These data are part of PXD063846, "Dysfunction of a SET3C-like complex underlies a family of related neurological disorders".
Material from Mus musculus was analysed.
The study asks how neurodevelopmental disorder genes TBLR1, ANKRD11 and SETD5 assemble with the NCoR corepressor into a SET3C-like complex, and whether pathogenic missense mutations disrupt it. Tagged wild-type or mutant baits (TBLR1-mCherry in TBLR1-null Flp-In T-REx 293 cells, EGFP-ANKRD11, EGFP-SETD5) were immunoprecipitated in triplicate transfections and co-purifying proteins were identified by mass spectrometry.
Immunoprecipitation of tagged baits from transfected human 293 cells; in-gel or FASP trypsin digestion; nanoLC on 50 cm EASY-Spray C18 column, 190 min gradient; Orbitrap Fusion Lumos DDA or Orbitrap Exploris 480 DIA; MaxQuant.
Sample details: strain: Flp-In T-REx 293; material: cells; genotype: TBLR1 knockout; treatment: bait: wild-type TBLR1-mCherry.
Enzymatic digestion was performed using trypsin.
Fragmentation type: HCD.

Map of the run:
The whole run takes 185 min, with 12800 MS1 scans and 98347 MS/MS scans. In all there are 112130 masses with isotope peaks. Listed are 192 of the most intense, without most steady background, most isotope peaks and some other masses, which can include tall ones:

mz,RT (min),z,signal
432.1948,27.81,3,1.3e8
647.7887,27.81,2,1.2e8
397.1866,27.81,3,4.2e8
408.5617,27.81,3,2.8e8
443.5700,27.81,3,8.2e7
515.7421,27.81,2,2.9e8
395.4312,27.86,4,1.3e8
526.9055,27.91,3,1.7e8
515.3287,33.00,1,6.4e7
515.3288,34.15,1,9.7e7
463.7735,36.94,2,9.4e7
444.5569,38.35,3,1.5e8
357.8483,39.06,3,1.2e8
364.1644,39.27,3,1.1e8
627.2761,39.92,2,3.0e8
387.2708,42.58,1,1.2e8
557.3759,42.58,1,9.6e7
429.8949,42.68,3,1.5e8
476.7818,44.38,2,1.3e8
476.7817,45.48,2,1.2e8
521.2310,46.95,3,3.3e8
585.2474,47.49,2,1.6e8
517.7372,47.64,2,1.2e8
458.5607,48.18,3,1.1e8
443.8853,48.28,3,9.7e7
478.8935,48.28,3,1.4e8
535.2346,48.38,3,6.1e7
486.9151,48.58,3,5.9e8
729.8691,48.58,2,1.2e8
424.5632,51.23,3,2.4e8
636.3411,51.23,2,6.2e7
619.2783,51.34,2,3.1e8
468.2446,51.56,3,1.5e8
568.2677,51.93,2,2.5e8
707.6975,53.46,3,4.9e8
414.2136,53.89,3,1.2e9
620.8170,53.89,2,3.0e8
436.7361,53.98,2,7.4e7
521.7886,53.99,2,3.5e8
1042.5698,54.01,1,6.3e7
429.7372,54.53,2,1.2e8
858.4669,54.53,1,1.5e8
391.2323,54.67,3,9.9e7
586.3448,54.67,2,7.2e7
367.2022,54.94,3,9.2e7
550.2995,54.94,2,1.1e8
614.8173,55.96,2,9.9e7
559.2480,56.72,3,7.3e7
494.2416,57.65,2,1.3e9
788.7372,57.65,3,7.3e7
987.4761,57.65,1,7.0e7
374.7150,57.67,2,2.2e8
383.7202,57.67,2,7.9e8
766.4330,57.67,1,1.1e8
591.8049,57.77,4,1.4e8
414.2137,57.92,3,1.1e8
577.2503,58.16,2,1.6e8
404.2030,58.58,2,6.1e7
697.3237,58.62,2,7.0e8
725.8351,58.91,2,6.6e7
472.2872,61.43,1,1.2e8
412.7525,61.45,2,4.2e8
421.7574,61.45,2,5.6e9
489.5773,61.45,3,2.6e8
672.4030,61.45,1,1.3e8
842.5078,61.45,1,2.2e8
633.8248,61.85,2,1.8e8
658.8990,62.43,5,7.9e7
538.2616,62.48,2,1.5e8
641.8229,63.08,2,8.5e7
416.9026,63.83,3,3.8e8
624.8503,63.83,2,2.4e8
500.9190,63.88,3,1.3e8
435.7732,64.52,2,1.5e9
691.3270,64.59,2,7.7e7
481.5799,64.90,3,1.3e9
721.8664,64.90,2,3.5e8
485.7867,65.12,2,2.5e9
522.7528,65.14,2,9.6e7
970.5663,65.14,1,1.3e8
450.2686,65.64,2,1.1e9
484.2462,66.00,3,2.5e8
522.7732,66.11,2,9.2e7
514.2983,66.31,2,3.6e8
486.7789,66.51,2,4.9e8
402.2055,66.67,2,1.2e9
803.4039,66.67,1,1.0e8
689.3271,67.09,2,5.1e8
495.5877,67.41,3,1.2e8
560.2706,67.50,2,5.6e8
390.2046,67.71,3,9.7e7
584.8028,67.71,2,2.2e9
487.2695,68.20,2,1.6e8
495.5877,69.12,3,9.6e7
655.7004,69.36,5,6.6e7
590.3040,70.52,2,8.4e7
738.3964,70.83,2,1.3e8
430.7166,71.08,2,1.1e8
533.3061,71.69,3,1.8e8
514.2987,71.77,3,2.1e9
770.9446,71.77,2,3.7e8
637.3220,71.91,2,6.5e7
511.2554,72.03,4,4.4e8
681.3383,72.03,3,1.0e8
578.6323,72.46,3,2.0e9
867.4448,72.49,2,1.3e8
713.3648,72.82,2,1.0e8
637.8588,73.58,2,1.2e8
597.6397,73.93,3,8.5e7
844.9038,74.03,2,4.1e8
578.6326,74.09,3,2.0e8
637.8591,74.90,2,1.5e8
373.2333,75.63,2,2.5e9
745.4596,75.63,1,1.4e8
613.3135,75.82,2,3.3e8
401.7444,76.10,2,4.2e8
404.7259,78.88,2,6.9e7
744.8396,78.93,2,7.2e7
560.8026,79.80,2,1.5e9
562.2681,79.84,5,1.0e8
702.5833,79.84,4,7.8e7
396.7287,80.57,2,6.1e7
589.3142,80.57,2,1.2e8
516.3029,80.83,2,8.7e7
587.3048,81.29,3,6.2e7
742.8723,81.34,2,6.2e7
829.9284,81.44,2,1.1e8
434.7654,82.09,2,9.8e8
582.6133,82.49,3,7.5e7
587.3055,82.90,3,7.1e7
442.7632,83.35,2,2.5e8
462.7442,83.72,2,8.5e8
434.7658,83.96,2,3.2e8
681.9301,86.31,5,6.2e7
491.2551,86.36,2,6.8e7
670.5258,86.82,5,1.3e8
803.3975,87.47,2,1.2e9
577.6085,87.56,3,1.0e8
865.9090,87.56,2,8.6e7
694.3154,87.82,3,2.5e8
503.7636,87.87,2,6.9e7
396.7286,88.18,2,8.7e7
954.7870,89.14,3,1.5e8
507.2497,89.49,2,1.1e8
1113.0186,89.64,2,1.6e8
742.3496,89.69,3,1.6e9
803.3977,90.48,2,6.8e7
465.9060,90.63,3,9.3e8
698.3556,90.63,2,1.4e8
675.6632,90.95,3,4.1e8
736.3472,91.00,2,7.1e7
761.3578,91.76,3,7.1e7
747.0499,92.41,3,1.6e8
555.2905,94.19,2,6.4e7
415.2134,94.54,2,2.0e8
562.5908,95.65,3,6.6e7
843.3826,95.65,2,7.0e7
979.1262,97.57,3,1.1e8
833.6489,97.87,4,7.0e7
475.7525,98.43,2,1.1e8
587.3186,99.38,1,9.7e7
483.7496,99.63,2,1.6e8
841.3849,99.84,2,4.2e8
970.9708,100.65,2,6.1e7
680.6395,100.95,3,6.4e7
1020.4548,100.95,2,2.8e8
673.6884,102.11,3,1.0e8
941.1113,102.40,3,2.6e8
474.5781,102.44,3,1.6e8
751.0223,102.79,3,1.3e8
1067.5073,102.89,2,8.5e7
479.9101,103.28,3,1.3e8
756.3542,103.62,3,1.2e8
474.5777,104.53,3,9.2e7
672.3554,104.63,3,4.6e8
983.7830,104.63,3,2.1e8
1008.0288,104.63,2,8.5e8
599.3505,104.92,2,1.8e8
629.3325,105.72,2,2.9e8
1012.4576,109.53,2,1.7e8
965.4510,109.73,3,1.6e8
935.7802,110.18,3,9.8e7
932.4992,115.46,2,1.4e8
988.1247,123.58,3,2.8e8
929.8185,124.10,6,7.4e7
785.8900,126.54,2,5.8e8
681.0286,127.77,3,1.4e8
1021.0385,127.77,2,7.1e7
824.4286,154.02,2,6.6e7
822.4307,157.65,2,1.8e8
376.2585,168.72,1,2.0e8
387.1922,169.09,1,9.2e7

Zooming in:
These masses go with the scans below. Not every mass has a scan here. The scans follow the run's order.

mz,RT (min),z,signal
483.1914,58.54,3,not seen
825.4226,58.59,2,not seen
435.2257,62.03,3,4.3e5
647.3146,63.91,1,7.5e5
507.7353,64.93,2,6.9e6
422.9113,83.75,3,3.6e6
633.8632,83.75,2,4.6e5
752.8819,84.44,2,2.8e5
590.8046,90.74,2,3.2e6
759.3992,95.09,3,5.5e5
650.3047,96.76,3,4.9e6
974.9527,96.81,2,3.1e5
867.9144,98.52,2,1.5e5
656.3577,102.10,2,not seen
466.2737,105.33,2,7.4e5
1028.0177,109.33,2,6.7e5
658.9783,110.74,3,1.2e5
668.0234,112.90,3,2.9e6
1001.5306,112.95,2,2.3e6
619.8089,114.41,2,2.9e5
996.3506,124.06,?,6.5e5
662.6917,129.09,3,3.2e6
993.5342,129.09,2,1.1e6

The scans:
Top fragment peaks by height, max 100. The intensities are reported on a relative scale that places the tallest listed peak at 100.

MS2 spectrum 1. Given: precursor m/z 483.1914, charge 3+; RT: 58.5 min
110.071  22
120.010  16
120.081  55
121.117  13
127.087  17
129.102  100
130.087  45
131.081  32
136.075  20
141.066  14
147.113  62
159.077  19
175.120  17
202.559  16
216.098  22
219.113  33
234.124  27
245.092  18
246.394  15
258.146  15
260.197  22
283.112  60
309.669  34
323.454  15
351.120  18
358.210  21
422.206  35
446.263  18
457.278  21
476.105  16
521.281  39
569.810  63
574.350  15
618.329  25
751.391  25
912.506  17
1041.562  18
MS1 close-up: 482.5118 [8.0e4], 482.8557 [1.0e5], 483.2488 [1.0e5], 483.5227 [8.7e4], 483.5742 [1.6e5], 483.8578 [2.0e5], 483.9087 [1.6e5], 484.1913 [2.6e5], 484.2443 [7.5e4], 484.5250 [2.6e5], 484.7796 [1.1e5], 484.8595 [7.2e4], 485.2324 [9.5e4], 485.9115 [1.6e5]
Hits: no peptide assigned

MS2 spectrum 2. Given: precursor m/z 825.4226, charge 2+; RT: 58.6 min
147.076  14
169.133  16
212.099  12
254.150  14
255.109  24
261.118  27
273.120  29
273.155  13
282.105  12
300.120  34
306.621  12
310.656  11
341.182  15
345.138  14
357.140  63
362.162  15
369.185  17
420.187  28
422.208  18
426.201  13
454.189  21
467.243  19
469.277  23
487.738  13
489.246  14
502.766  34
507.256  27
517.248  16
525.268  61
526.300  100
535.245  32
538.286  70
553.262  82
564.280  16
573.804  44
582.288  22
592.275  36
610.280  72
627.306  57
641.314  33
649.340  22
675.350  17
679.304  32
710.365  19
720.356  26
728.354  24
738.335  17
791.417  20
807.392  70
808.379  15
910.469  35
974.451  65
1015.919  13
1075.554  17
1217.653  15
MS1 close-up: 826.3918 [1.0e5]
Hits: {"LAQQHAAAAAAAAAATNQ": "99%"}
Marked peaks: b12 2+ (538.286), b13 2+ (573.804), b11 2+ (502.766), y2 (261.118), b6 (649.340), b8 (791.417), b10 2+ (467.243), b12 (1075.554), y3 (362.162), y3-NH3 (345.138), y1 (147.076)

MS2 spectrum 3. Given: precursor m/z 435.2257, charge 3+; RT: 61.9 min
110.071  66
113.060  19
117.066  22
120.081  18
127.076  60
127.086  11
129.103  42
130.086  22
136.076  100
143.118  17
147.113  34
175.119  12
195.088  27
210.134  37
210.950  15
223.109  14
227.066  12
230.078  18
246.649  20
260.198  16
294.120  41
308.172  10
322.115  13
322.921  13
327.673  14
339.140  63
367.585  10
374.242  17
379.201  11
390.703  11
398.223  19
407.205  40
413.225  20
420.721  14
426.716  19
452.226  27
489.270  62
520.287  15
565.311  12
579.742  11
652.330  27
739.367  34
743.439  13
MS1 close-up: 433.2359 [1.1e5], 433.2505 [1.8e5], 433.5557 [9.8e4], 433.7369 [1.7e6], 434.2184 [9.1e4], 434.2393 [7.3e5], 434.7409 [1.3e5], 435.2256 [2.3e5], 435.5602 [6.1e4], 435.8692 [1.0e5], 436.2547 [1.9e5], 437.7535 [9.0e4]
Hits: {"[Carbamidomethyl]-SGHILSYDNIK": "60%", "SGH[Carbamidomethyl]ILSYDNIK": "10%", "other": "30%"}
The site of the modification is ambiguous.
Marked peaks for the leading candidate: Y immonium (136.076), H immonium (110.071), b3 (339.140), y4 (489.270), y1-H2O (129.103), y6 (739.367), y1 (147.113), int. GH (195.088), b4 (452.226), y1-NH3 (130.086), a1 (117.066), int. DN (230.078), y3 (374.242), y2 (260.198), b5 (565.311), int. GHI (308.172)

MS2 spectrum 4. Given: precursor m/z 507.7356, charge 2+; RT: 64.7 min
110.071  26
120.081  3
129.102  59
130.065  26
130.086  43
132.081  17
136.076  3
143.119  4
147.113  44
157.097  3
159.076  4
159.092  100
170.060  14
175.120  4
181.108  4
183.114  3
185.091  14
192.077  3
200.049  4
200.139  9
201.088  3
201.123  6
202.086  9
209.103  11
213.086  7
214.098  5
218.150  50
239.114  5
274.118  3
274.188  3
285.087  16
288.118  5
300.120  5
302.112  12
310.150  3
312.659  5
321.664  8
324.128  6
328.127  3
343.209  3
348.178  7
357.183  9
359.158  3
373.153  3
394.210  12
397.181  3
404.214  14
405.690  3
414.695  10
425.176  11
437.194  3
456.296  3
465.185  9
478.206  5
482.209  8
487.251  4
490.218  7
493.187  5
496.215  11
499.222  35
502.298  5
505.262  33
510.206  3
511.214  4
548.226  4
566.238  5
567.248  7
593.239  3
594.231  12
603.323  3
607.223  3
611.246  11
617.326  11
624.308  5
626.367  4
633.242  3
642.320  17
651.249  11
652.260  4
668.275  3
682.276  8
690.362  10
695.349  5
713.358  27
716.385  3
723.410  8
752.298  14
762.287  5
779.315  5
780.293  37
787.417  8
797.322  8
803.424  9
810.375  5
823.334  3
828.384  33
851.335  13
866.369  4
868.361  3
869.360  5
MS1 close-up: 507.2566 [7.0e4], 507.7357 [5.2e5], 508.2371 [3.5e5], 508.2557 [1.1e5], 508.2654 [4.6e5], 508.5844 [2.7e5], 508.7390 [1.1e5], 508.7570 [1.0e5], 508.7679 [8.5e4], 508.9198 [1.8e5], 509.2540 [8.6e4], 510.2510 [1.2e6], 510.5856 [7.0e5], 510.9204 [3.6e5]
Hits: {"WDAHTGEAK": "99%"}
Marked peaks: W immonium (159.092), y1-H2O (129.102), y2 (218.150), y1 (147.113), y1-NH3 (130.086), p-NH3 2+ (499.222), y8 (828.384), y5 (505.262), y7 (713.358), H immonium (110.071), y6 (642.320), y4 (404.214), b2 (302.112), int. DAHT (425.176), int. AH (209.103), y8 2+ (414.695), y7 2+ (357.183), y2-H2O (200.139), y6 2+ (321.664), b7 (797.322), y7-H2O 2+ (348.178), y2-NH3 (201.123), int. DAH (324.128), y6-H2O 2+ (312.659), b7-H2O (779.315), int. HT (239.114), y8-H2O (810.375), y6-H2O (624.308), int. TGE (288.118), y7-H2O (695.349), int. TG (159.076), int. AH-CO (181.108), y5-H2O (487.251), int. AHT (310.150), int. TGEA (359.158), b6 (668.275), a2 (274.118), b8 (868.361), b3 (373.153), b4 (510.206), int. EA (201.088), y8-H2O 2+ (405.690)

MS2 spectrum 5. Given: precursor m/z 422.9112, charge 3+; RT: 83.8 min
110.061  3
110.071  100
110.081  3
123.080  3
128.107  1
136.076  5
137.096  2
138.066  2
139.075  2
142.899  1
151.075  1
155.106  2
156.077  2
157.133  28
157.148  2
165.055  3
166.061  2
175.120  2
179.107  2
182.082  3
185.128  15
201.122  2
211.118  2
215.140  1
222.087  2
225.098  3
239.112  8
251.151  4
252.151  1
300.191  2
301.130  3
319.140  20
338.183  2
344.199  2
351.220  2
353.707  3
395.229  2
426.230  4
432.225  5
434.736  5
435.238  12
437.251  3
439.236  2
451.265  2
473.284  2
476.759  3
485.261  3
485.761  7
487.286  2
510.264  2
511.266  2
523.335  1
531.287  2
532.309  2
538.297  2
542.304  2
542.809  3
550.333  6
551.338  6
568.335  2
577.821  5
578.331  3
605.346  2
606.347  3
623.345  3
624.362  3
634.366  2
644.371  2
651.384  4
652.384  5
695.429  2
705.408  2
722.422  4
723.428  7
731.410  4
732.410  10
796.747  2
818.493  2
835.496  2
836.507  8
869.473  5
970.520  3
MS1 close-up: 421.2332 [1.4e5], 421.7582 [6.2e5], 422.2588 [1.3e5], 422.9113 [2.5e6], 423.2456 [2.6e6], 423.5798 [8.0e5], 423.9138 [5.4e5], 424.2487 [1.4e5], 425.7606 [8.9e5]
Hits: {"LALTHSLVLHY": "99%"}
Marked peaks: H immonium (110.071), a2 (157.133), y2 (319.140), b2 (185.128), int. TH (239.112), Y immonium (136.076), y7 2+ (434.736), y3 (432.225), y6 (731.410), int. LH (251.151), int. HS (225.098), y2-H2O (301.130), y8 2+ (485.261), int. HSLV (437.251), y1 (182.082), b6 (623.345), y5 (644.371), b8 (835.496), int. TH-CO (211.118), y4 (531.287), int. SLV (300.191), int. SL (201.122), int. HSL (338.183), b6-H2O (605.346), int. LT (215.140)

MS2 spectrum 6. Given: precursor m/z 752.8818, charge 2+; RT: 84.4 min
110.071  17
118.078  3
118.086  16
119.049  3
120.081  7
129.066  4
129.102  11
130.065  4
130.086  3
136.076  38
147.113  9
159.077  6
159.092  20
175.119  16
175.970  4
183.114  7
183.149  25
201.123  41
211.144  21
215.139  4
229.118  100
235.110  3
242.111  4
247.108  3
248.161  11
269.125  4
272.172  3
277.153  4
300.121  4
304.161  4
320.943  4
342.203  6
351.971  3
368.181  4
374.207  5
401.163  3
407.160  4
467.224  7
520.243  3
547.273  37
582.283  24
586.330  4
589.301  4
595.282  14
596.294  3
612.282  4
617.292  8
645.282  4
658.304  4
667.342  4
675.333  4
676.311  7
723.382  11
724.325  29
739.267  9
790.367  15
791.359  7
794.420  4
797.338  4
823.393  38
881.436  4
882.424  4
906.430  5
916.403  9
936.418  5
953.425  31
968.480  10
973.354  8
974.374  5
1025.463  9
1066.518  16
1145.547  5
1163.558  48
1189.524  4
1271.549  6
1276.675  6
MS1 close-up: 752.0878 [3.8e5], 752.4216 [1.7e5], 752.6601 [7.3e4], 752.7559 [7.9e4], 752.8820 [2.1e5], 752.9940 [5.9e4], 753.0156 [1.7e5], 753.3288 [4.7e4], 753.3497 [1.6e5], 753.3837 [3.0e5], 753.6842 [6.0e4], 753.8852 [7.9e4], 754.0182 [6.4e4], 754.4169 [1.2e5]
Hits: {"VELPLYN[Deamidated]QPSDTK": "85%", "VELPLYNQ[Deamidated]PSDTK": "15%"}
The site of the modification is ambiguous.
Marked peaks for the leading candidate: b2 (229.118), y10 (1163.558), a2 (201.123), Y immonium (136.076), y5 (547.273), y8 (953.425), int. LP-CO (183.149), y10 2+ (582.283), int. LP (211.144), y9 (1066.518), y7 (790.367), y2 (248.161), y1-H2O (129.102), y1 (147.113), int. PLYN[Deamidated]Q (617.292), b3 (342.203), int. PLY (374.207), y10-H2O (1145.547), y6 (675.333), y6-NH3 (658.304), int. YN[Deamidated]Q (407.160), int. PSD (300.121), int. LY (277.153), int. LYN[Deamidated]Q (520.243), y1-NH3 (130.086)

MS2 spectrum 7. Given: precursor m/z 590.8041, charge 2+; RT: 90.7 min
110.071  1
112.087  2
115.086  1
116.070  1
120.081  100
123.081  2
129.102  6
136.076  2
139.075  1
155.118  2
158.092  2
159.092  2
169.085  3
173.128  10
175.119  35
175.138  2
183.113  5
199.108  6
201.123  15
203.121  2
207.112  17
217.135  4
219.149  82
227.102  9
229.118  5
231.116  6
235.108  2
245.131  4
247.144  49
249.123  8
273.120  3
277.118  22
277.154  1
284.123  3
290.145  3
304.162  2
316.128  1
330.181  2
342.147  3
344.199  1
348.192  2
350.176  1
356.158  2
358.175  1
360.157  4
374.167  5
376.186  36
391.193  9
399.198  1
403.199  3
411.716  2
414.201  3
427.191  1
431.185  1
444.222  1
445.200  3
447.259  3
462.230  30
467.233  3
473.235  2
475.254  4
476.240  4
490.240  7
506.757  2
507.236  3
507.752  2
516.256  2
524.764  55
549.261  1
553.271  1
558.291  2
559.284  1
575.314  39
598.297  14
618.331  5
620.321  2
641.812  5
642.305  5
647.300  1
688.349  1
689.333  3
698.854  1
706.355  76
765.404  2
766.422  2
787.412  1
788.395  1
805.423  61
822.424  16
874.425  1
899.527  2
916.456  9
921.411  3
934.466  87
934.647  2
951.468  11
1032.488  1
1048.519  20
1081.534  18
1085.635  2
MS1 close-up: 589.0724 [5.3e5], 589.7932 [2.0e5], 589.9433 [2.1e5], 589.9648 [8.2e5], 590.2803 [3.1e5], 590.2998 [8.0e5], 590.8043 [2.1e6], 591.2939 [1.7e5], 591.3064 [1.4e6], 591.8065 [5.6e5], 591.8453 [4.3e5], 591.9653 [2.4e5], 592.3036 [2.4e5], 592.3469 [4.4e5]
Hits: {"VFEVMLATDR": "99%"}
Marked peaks: F immonium (120.081), y8 (934.466), a2 (219.149), y6 (706.355), y7 (805.423), b2 (247.144), y5 (575.314), b3 (376.186), y1 (175.119), y4 (462.230), int. FE (277.118), y9 (1081.534), int. EV-CO (201.123), y3 (391.193), y8-H2O (916.456), int. FE-CO (249.123), int. VM (231.116), y3-NH3 (374.167), int. EV (229.118), int. ML-CO (217.135), int. ML (245.131), int. EVM (360.157), b4 (475.254), y4-NH3 (445.200), y2 (290.145), y2-NH3 (273.120), y6-NH3 (689.333), a4 (447.259), int. EVM-H2O (342.147), y1-NH3 (158.092), a3 (348.192), y5-NH3 (558.291), int. VM-CO (203.121), R-NH3 immonium (112.087), y6-H2O (688.349), y4-H2O (444.222), int. VML (344.199), y7-H2O (787.412), b3-H2O (358.175), y7-NH3 (788.395)

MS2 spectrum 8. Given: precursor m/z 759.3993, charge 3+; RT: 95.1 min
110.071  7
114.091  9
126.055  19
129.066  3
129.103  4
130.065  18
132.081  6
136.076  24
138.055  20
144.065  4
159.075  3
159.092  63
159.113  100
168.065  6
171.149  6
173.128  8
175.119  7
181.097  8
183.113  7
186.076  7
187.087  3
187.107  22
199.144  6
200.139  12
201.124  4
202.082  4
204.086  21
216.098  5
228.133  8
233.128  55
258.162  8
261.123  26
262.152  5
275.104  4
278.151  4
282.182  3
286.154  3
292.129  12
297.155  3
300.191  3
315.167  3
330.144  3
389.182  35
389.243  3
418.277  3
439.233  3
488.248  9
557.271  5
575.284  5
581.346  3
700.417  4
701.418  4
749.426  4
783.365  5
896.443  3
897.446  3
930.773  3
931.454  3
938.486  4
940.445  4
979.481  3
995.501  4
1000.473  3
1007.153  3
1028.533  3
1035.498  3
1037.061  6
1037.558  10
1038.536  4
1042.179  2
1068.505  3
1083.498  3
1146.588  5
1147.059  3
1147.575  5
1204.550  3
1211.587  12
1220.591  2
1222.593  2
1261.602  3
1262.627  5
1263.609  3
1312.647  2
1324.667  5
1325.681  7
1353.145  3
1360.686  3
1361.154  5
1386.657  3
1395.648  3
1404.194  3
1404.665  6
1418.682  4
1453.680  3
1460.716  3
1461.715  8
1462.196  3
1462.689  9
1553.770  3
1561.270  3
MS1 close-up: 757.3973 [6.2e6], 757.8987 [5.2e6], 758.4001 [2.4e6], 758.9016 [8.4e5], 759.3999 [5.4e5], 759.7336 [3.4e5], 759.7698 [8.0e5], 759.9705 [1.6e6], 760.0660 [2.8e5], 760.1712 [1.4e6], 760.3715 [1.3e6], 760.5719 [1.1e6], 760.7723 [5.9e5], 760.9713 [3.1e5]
Hits: {"VVTLAQHISEVITQDYTR and O-linked sugar of composition HexNAc1 (+203.079 Da), position not fixed by the fragments": "90%"}
Marked peaks: Y immonium (136.076), ox HexNAc (204.086), ox HexNAc fragment (138.055), y10 (1211.587), Y0 2+ isotope (1037.558), y12 (1461.715), y11 isotope (1325.681), ox HexNAc-H2O (186.076), H immonium (110.071), y1 (175.119), ox HexNAc-2H2O (168.065), a2 (171.149), b2 (199.144), Y0 2+ (1037.061), y6 (783.365), y11 (1324.667), y8 (995.501), ox HexNAc fragment (144.065), b7 (749.426), y3 (439.233), b3 (300.191), y7 isotope (897.446), y7 (896.443), b3-H2O (282.182)

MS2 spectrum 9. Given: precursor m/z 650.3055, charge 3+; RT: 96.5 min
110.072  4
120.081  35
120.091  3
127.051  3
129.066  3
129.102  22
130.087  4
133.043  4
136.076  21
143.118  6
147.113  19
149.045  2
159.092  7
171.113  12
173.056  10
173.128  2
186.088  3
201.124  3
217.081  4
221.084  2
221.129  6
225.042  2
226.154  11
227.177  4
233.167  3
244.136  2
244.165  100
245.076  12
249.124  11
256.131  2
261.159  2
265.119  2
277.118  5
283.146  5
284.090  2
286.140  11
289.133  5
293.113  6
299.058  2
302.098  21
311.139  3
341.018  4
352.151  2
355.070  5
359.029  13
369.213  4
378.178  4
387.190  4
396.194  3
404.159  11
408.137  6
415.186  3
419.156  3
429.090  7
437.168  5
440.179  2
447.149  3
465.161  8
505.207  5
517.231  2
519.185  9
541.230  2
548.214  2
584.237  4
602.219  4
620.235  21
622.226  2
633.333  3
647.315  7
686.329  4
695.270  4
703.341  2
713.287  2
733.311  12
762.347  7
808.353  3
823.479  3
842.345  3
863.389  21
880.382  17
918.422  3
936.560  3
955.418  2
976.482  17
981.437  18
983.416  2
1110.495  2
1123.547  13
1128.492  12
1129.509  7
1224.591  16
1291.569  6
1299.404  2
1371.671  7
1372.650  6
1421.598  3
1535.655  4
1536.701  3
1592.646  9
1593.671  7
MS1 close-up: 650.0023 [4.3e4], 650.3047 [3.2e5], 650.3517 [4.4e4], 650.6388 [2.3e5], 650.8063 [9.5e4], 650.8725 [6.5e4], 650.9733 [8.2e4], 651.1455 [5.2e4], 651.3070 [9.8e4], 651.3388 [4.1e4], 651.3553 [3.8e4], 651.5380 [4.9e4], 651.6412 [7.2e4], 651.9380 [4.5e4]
Hits: {"IGDEYFTFITDC[Carbamidomethyl]KDPK": "99%"}
Marked peaks: y2 (244.165), F immonium (120.081), y1-H2O (129.102), int. GDE (302.098), y7 (863.389), Y immonium (136.076), y1 (147.113), y8 (976.482), y10 (1224.591), y9 (1123.547), int. DE (245.076), b2 (171.113), b3 (286.140), y2-H2O (226.154), int. DC[Carbamidomethyl]K (404.159), int. FT (249.124), int. GD (173.056), int. DC[Carbamidomethyl]KD (519.185), int. GDEY (465.161), y5 (647.315), y6 (762.347), y11 (1371.671), int. EY (293.113), a2 (143.118), int. DEY (408.137), int. FT-CO (221.129), int. TDC[Carbamidomethyl]K (505.207), int. YF-CO (283.146), int. C[Carbamidomethyl]K (289.133), a4 (387.190), C(cam) immonium (133.043), int. TD (217.081), y1-NH3 (130.087), y11 2+ (686.329), b7-H2O (808.353), y15 2+ (918.422), int. YF (311.139), b4 (415.186), int. FTF (396.194), b8-H2O (955.418), int. EYF (440.179), int. EYFT (541.230), int. FI (261.159), int. EY-CO (265.119), int. GDE-H2O (284.090)

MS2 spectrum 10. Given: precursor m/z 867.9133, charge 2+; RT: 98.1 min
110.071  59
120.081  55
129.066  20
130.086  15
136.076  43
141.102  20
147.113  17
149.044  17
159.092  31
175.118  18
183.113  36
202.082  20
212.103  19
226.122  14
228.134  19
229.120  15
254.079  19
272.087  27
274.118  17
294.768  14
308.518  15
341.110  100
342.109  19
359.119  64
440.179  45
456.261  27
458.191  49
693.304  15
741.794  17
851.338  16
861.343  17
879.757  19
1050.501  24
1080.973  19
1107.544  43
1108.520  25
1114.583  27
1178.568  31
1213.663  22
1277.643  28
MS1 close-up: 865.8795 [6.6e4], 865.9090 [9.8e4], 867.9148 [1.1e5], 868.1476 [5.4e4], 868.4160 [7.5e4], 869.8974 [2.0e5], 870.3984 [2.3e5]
Hits: {"[Acetyl]-NDSVVAGGGAIEM[Oxidation]ELSK": "40%", "other": "60%"}
Marked peaks: b3-H2O (341.110), b3 (359.119), b4 (458.191), b4-H2O (440.179), y11 (1107.544), y12 (1178.568), y13 (1277.643), b2 (272.087), y10 (1050.501), a1 (129.066), int. VAG (228.134), b2-H2O (254.079), y1 (147.113), y1-NH3 (130.086)

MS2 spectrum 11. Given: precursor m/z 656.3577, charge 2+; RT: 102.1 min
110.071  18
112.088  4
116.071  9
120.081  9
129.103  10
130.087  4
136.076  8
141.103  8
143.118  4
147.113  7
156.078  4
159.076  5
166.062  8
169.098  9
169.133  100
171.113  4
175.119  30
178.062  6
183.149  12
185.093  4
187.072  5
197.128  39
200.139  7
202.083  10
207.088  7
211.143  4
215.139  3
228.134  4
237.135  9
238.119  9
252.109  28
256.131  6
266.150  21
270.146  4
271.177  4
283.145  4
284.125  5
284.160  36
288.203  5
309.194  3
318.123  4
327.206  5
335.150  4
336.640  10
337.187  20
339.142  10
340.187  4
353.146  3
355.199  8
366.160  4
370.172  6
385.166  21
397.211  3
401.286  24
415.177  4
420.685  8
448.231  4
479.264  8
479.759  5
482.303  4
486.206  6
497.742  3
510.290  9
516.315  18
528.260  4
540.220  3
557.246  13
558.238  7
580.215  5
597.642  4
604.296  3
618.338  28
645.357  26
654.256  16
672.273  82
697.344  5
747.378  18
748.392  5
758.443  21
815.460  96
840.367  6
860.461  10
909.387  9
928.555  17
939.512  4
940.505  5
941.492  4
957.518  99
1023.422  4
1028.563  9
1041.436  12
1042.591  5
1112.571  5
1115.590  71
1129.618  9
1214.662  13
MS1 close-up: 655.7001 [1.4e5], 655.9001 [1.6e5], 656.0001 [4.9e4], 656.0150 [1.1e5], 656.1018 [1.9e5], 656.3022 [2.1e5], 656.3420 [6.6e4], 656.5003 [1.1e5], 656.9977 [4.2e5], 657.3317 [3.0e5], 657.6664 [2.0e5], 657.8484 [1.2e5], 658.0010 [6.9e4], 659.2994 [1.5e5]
Hits: {"PVSAPLEGLIC[Carbamidomethyl]R": "99%"}
Marked peaks: a2 (169.133), y8 (957.518), y10 (1115.590), b2 (197.128), b3 (284.160), y1 (175.119), y5 (618.338), b3-H2O (266.150), b4-H2O (337.187), y6 (747.378), y11 (1214.662), int. PL-CO (183.149), y7 (860.461), int. SAP-H2O (238.119), y9 (1028.563), int. AP (169.098), int. PLEGL (510.290), y8 2+ (479.264), int. AP-CO (141.103), b4 (355.199), int. SAP (256.131), y8-NH3 (940.505), int. SA (159.076), int. EG (187.072), int. PL (211.143), y8-H2O (939.512), int. GL (171.113), y2-NH3 (318.123), y3 (448.231), int. PLE (340.187), y2 (335.150), R-NH3 immonium (112.088), int. GL-CO (143.118)

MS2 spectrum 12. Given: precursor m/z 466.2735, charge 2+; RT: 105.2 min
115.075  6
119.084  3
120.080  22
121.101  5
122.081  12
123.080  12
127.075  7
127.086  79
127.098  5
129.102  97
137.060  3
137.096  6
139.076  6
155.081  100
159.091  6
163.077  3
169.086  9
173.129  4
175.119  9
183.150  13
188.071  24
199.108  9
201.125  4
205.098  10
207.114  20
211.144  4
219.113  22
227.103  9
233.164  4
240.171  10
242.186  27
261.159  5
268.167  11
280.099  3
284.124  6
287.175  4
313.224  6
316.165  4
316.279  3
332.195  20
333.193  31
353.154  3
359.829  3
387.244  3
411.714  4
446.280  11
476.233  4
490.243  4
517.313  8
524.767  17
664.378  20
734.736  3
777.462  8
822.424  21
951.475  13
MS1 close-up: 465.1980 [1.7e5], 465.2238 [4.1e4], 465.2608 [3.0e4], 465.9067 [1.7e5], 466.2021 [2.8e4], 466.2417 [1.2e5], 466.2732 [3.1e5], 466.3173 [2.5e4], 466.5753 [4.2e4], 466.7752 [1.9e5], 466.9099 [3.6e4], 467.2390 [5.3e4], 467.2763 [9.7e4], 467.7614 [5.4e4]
Hits: {"GPIFALKW": "99%"}
Marked peaks: b2 (155.081), a2 (127.086), y2 (333.193), int. LK (242.186), F immonium (120.080), int. FA (219.113), int. IFA (332.195), y5 (664.378), int. PI-CO (183.150), b3 (268.167), y3 (446.280), y1 (205.098), a3 (240.171), y6 (777.462), y4 (517.313), W immonium (159.091), int. ALK (313.224), int. IF (261.159), int. PI (211.144), int. IF-CO (233.164), y2-NH3 (316.165)

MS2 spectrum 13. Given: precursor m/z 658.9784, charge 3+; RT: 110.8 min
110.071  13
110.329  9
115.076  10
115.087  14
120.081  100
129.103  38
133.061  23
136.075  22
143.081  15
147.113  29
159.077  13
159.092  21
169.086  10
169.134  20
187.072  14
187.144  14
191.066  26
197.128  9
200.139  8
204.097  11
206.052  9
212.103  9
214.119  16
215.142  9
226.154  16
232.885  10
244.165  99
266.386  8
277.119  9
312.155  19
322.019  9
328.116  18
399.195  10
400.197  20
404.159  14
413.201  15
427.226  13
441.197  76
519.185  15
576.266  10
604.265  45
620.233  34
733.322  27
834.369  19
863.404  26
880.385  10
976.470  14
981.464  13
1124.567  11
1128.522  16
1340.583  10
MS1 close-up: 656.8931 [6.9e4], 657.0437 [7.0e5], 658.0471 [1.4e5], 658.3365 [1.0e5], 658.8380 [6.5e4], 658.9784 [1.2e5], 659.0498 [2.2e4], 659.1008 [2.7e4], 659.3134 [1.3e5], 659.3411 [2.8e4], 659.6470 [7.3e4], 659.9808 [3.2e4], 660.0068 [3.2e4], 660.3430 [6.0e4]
Compared with scan 9, the neutral mass is about 26.02 Da heavier. Recurring here: scan 9's y1, y2, y7 and y8. Shifted by that mass: scan 9's b2 to 197.128, b3 to 312.155, b4 to 441.197.
Hits: {"[Delta:H(2)C(2)]-IGDEYFTFITDC[Carbamidomethyl]KDPK": "90%"}
Marked peaks: F immonium (120.081), y2 (244.165), b4 (441.197), b5 (604.265), y1-H2O (129.103), y1 (147.113), b6-H2O (733.322), y7 (863.404), Y immonium (136.075), a2 (169.134), b3 (312.155), b7-H2O (834.369), y2-H2O (226.154), a4 (413.201), int. DC[Carbamidomethyl]KD (519.185), int. DC[Carbamidomethyl]K (404.159), y8 (976.470), a5 (576.266), b2 (197.128)

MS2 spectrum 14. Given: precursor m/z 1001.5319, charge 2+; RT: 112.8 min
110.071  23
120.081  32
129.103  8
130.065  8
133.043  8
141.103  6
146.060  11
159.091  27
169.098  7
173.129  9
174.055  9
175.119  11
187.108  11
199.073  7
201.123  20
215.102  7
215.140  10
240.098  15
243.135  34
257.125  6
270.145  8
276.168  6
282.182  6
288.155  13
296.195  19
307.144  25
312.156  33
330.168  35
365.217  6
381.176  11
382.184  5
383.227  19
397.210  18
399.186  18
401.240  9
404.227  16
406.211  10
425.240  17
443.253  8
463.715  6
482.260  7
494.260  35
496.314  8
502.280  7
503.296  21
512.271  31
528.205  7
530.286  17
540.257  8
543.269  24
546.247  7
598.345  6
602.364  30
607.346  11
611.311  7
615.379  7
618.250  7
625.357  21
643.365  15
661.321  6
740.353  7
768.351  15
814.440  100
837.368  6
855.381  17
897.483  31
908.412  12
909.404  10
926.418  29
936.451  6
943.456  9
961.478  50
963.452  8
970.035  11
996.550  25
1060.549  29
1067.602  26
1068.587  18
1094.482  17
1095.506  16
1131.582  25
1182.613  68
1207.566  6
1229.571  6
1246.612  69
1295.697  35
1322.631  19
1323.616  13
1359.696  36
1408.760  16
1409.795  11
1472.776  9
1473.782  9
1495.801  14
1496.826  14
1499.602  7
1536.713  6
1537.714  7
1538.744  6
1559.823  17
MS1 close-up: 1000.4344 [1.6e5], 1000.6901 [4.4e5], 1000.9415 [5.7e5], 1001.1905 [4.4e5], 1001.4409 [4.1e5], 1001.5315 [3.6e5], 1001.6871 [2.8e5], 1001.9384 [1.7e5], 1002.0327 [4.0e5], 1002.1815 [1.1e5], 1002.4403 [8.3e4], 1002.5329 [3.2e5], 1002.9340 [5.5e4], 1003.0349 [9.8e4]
Hits: {"IESLSLIDAVM[Oxidation]PDVVQTR": "99%"}
Marked peaks: y7 (814.440), y11 (1246.612), y11-CH4SO (1182.613), y8 (961.478), y12 (1359.696), b3 (330.168), y12-CH4SO (1295.697), b2 (243.135), b3-H2O (312.156), y8-CH4SO (897.483), b5-H2O (512.271), y5 (602.364), y9 (1060.549), y10 (1131.582), y9-CH4SO (996.550), y4 (503.296), b6-H2O (625.357), y14 (1559.823), b5 (530.286), b4-H2O (425.240), y3 (404.227), b6 (643.365), int. SLS (288.155), y1 (175.119), a2 (215.140), y13 isotope (1473.782), y13 (1472.776), y8-H2O (943.456), int. SLSL (401.240), int. SLS-H2O (270.145), b4 (443.253), y2 (276.168), y11-NH3 (1229.571)

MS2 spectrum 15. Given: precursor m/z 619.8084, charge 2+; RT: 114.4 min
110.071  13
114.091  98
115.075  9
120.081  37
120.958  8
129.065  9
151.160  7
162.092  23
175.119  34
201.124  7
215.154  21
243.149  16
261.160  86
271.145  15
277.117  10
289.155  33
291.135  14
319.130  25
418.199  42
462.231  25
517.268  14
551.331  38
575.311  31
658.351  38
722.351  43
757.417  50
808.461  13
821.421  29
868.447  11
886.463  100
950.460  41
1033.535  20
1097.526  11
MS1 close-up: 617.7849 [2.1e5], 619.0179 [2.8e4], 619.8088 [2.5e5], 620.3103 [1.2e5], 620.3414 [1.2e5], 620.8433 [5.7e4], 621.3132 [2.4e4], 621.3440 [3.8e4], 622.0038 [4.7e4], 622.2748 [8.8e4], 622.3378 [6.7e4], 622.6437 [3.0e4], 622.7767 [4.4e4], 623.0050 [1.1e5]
Relative to scan 7, this peptide measures about 58.01 Da heavier. Recurring here: that scan's y1, y4 and y5.
Hits: {"[Acetyl]-VFEVM[Oxidation]LATDR": "90%"}
Marked peaks: y8-CH4SO (886.463), a1 (114.091), a2 (261.160), y7-CH4SO (757.417), y6 (722.351), b3 (418.199), y8 (950.460), y6-CH4SO (658.351), F immonium (120.081), y1 (175.119), b2 (289.155), y5 (575.311), y7 (821.421), y4 (462.231), y9-CH4SO (1033.535), b2-H2O (271.145), b4 (517.268), y9 (1097.526), int. FE (277.117)

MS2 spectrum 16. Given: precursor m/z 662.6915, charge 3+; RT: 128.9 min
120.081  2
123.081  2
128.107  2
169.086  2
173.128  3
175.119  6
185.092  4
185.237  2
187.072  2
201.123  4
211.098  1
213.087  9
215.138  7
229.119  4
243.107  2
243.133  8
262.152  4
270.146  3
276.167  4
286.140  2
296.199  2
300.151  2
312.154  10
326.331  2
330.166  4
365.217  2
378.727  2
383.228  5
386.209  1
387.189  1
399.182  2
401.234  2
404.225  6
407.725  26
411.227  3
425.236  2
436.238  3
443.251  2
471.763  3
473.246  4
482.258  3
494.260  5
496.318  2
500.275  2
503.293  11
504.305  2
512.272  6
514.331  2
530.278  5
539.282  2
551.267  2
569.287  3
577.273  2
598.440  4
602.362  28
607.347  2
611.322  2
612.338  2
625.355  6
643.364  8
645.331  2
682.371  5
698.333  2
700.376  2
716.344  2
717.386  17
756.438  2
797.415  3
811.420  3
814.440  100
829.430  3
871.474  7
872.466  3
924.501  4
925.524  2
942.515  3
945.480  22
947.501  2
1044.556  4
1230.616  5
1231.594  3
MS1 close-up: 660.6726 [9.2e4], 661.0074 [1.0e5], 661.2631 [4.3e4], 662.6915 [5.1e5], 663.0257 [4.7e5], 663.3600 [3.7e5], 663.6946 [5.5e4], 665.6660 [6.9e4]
Relative to scan 14, this peptide measures about 16.00 Da lighter. Recurring here: that scan's b5, b6, y1, y2, y3, y4, y5 and y7. Shifted by that mass: scan 14's y8 to 945.480, y9 to 1044.556, y11 to 1230.616.
Hits: {"IESLSLIDAVMPDVVQTR": "99%"}
Marked peaks: y7 (814.440), y5 (602.362), y7 2+ (407.725), y8 (945.480), y6 (717.386), y4 (503.293), b3-H2O (312.154), int. PD (213.087), b6 (643.364), b2 (243.133), a2 (215.138), b8 (871.474), b6-H2O (625.355), b5-H2O (512.272), y3 (404.225), y1 (175.119), b5 (530.278), y11 (1230.616), y8 2+ (473.246), int. ID (229.119), b9-H2O (924.501), int. PD-CO (185.092), y9 (1044.556), int. SL (201.123), y2 (276.167), b3 (330.166), b9 (942.515), int. SL-CO (173.128), y7-NH3 (797.415), y16 2+ (872.466), b7 (756.438), int. DA (187.072), b4 (443.251), int. DAV (286.140), b4-H2O (425.236), int. PDVVQ (539.282), y3-H2O (386.209)

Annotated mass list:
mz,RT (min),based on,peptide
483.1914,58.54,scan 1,no label
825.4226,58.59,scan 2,LAQQHAAAAAAAAAATNQ
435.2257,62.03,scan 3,[Carbamidomethyl]-SGHILSYDNIK (uncertain)
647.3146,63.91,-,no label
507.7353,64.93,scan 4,WDAHTGEAK
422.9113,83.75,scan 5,LALTHSLVLHY
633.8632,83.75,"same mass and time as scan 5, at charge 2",LALTHSLVLHY
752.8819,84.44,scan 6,VELPLYN[Deamidated]QPSDTK (site uncertain)
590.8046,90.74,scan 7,VFEVMLATDR
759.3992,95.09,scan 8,VVTLAQHISEVITQDYTR with O-linked sugar of composition HexNAc1 (+203.079 Da); the site is not settled
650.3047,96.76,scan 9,IGDEYFTFITDC[Carbamidomethyl]KDPK
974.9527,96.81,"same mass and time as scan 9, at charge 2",IGDEYFTFITDC[Carbamidomethyl]KDPK
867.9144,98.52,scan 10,[Acetyl]-NDSVVAGGGAIEM[Oxidation]ELSK (only a guess)
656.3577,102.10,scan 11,PVSAPLEGLIC[Carbamidomethyl]R
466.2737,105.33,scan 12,GPIFALKW
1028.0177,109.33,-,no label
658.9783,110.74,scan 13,[Delta:H(2)C(2)]-IGDEYFTFITDC[Carbamidomethyl]KDPK
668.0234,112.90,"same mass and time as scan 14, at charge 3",IESLSLIDAVM[Oxidation]PDVVQTR
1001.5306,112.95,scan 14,IESLSLIDAVM[Oxidation]PDVVQTR
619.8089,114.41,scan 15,[Acetyl]-VFEVM[Oxidation]LATDR
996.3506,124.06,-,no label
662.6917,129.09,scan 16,IESLSLIDAVMPDVVQTR
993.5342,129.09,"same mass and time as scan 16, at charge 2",IESLSLIDAVMPDVVQTR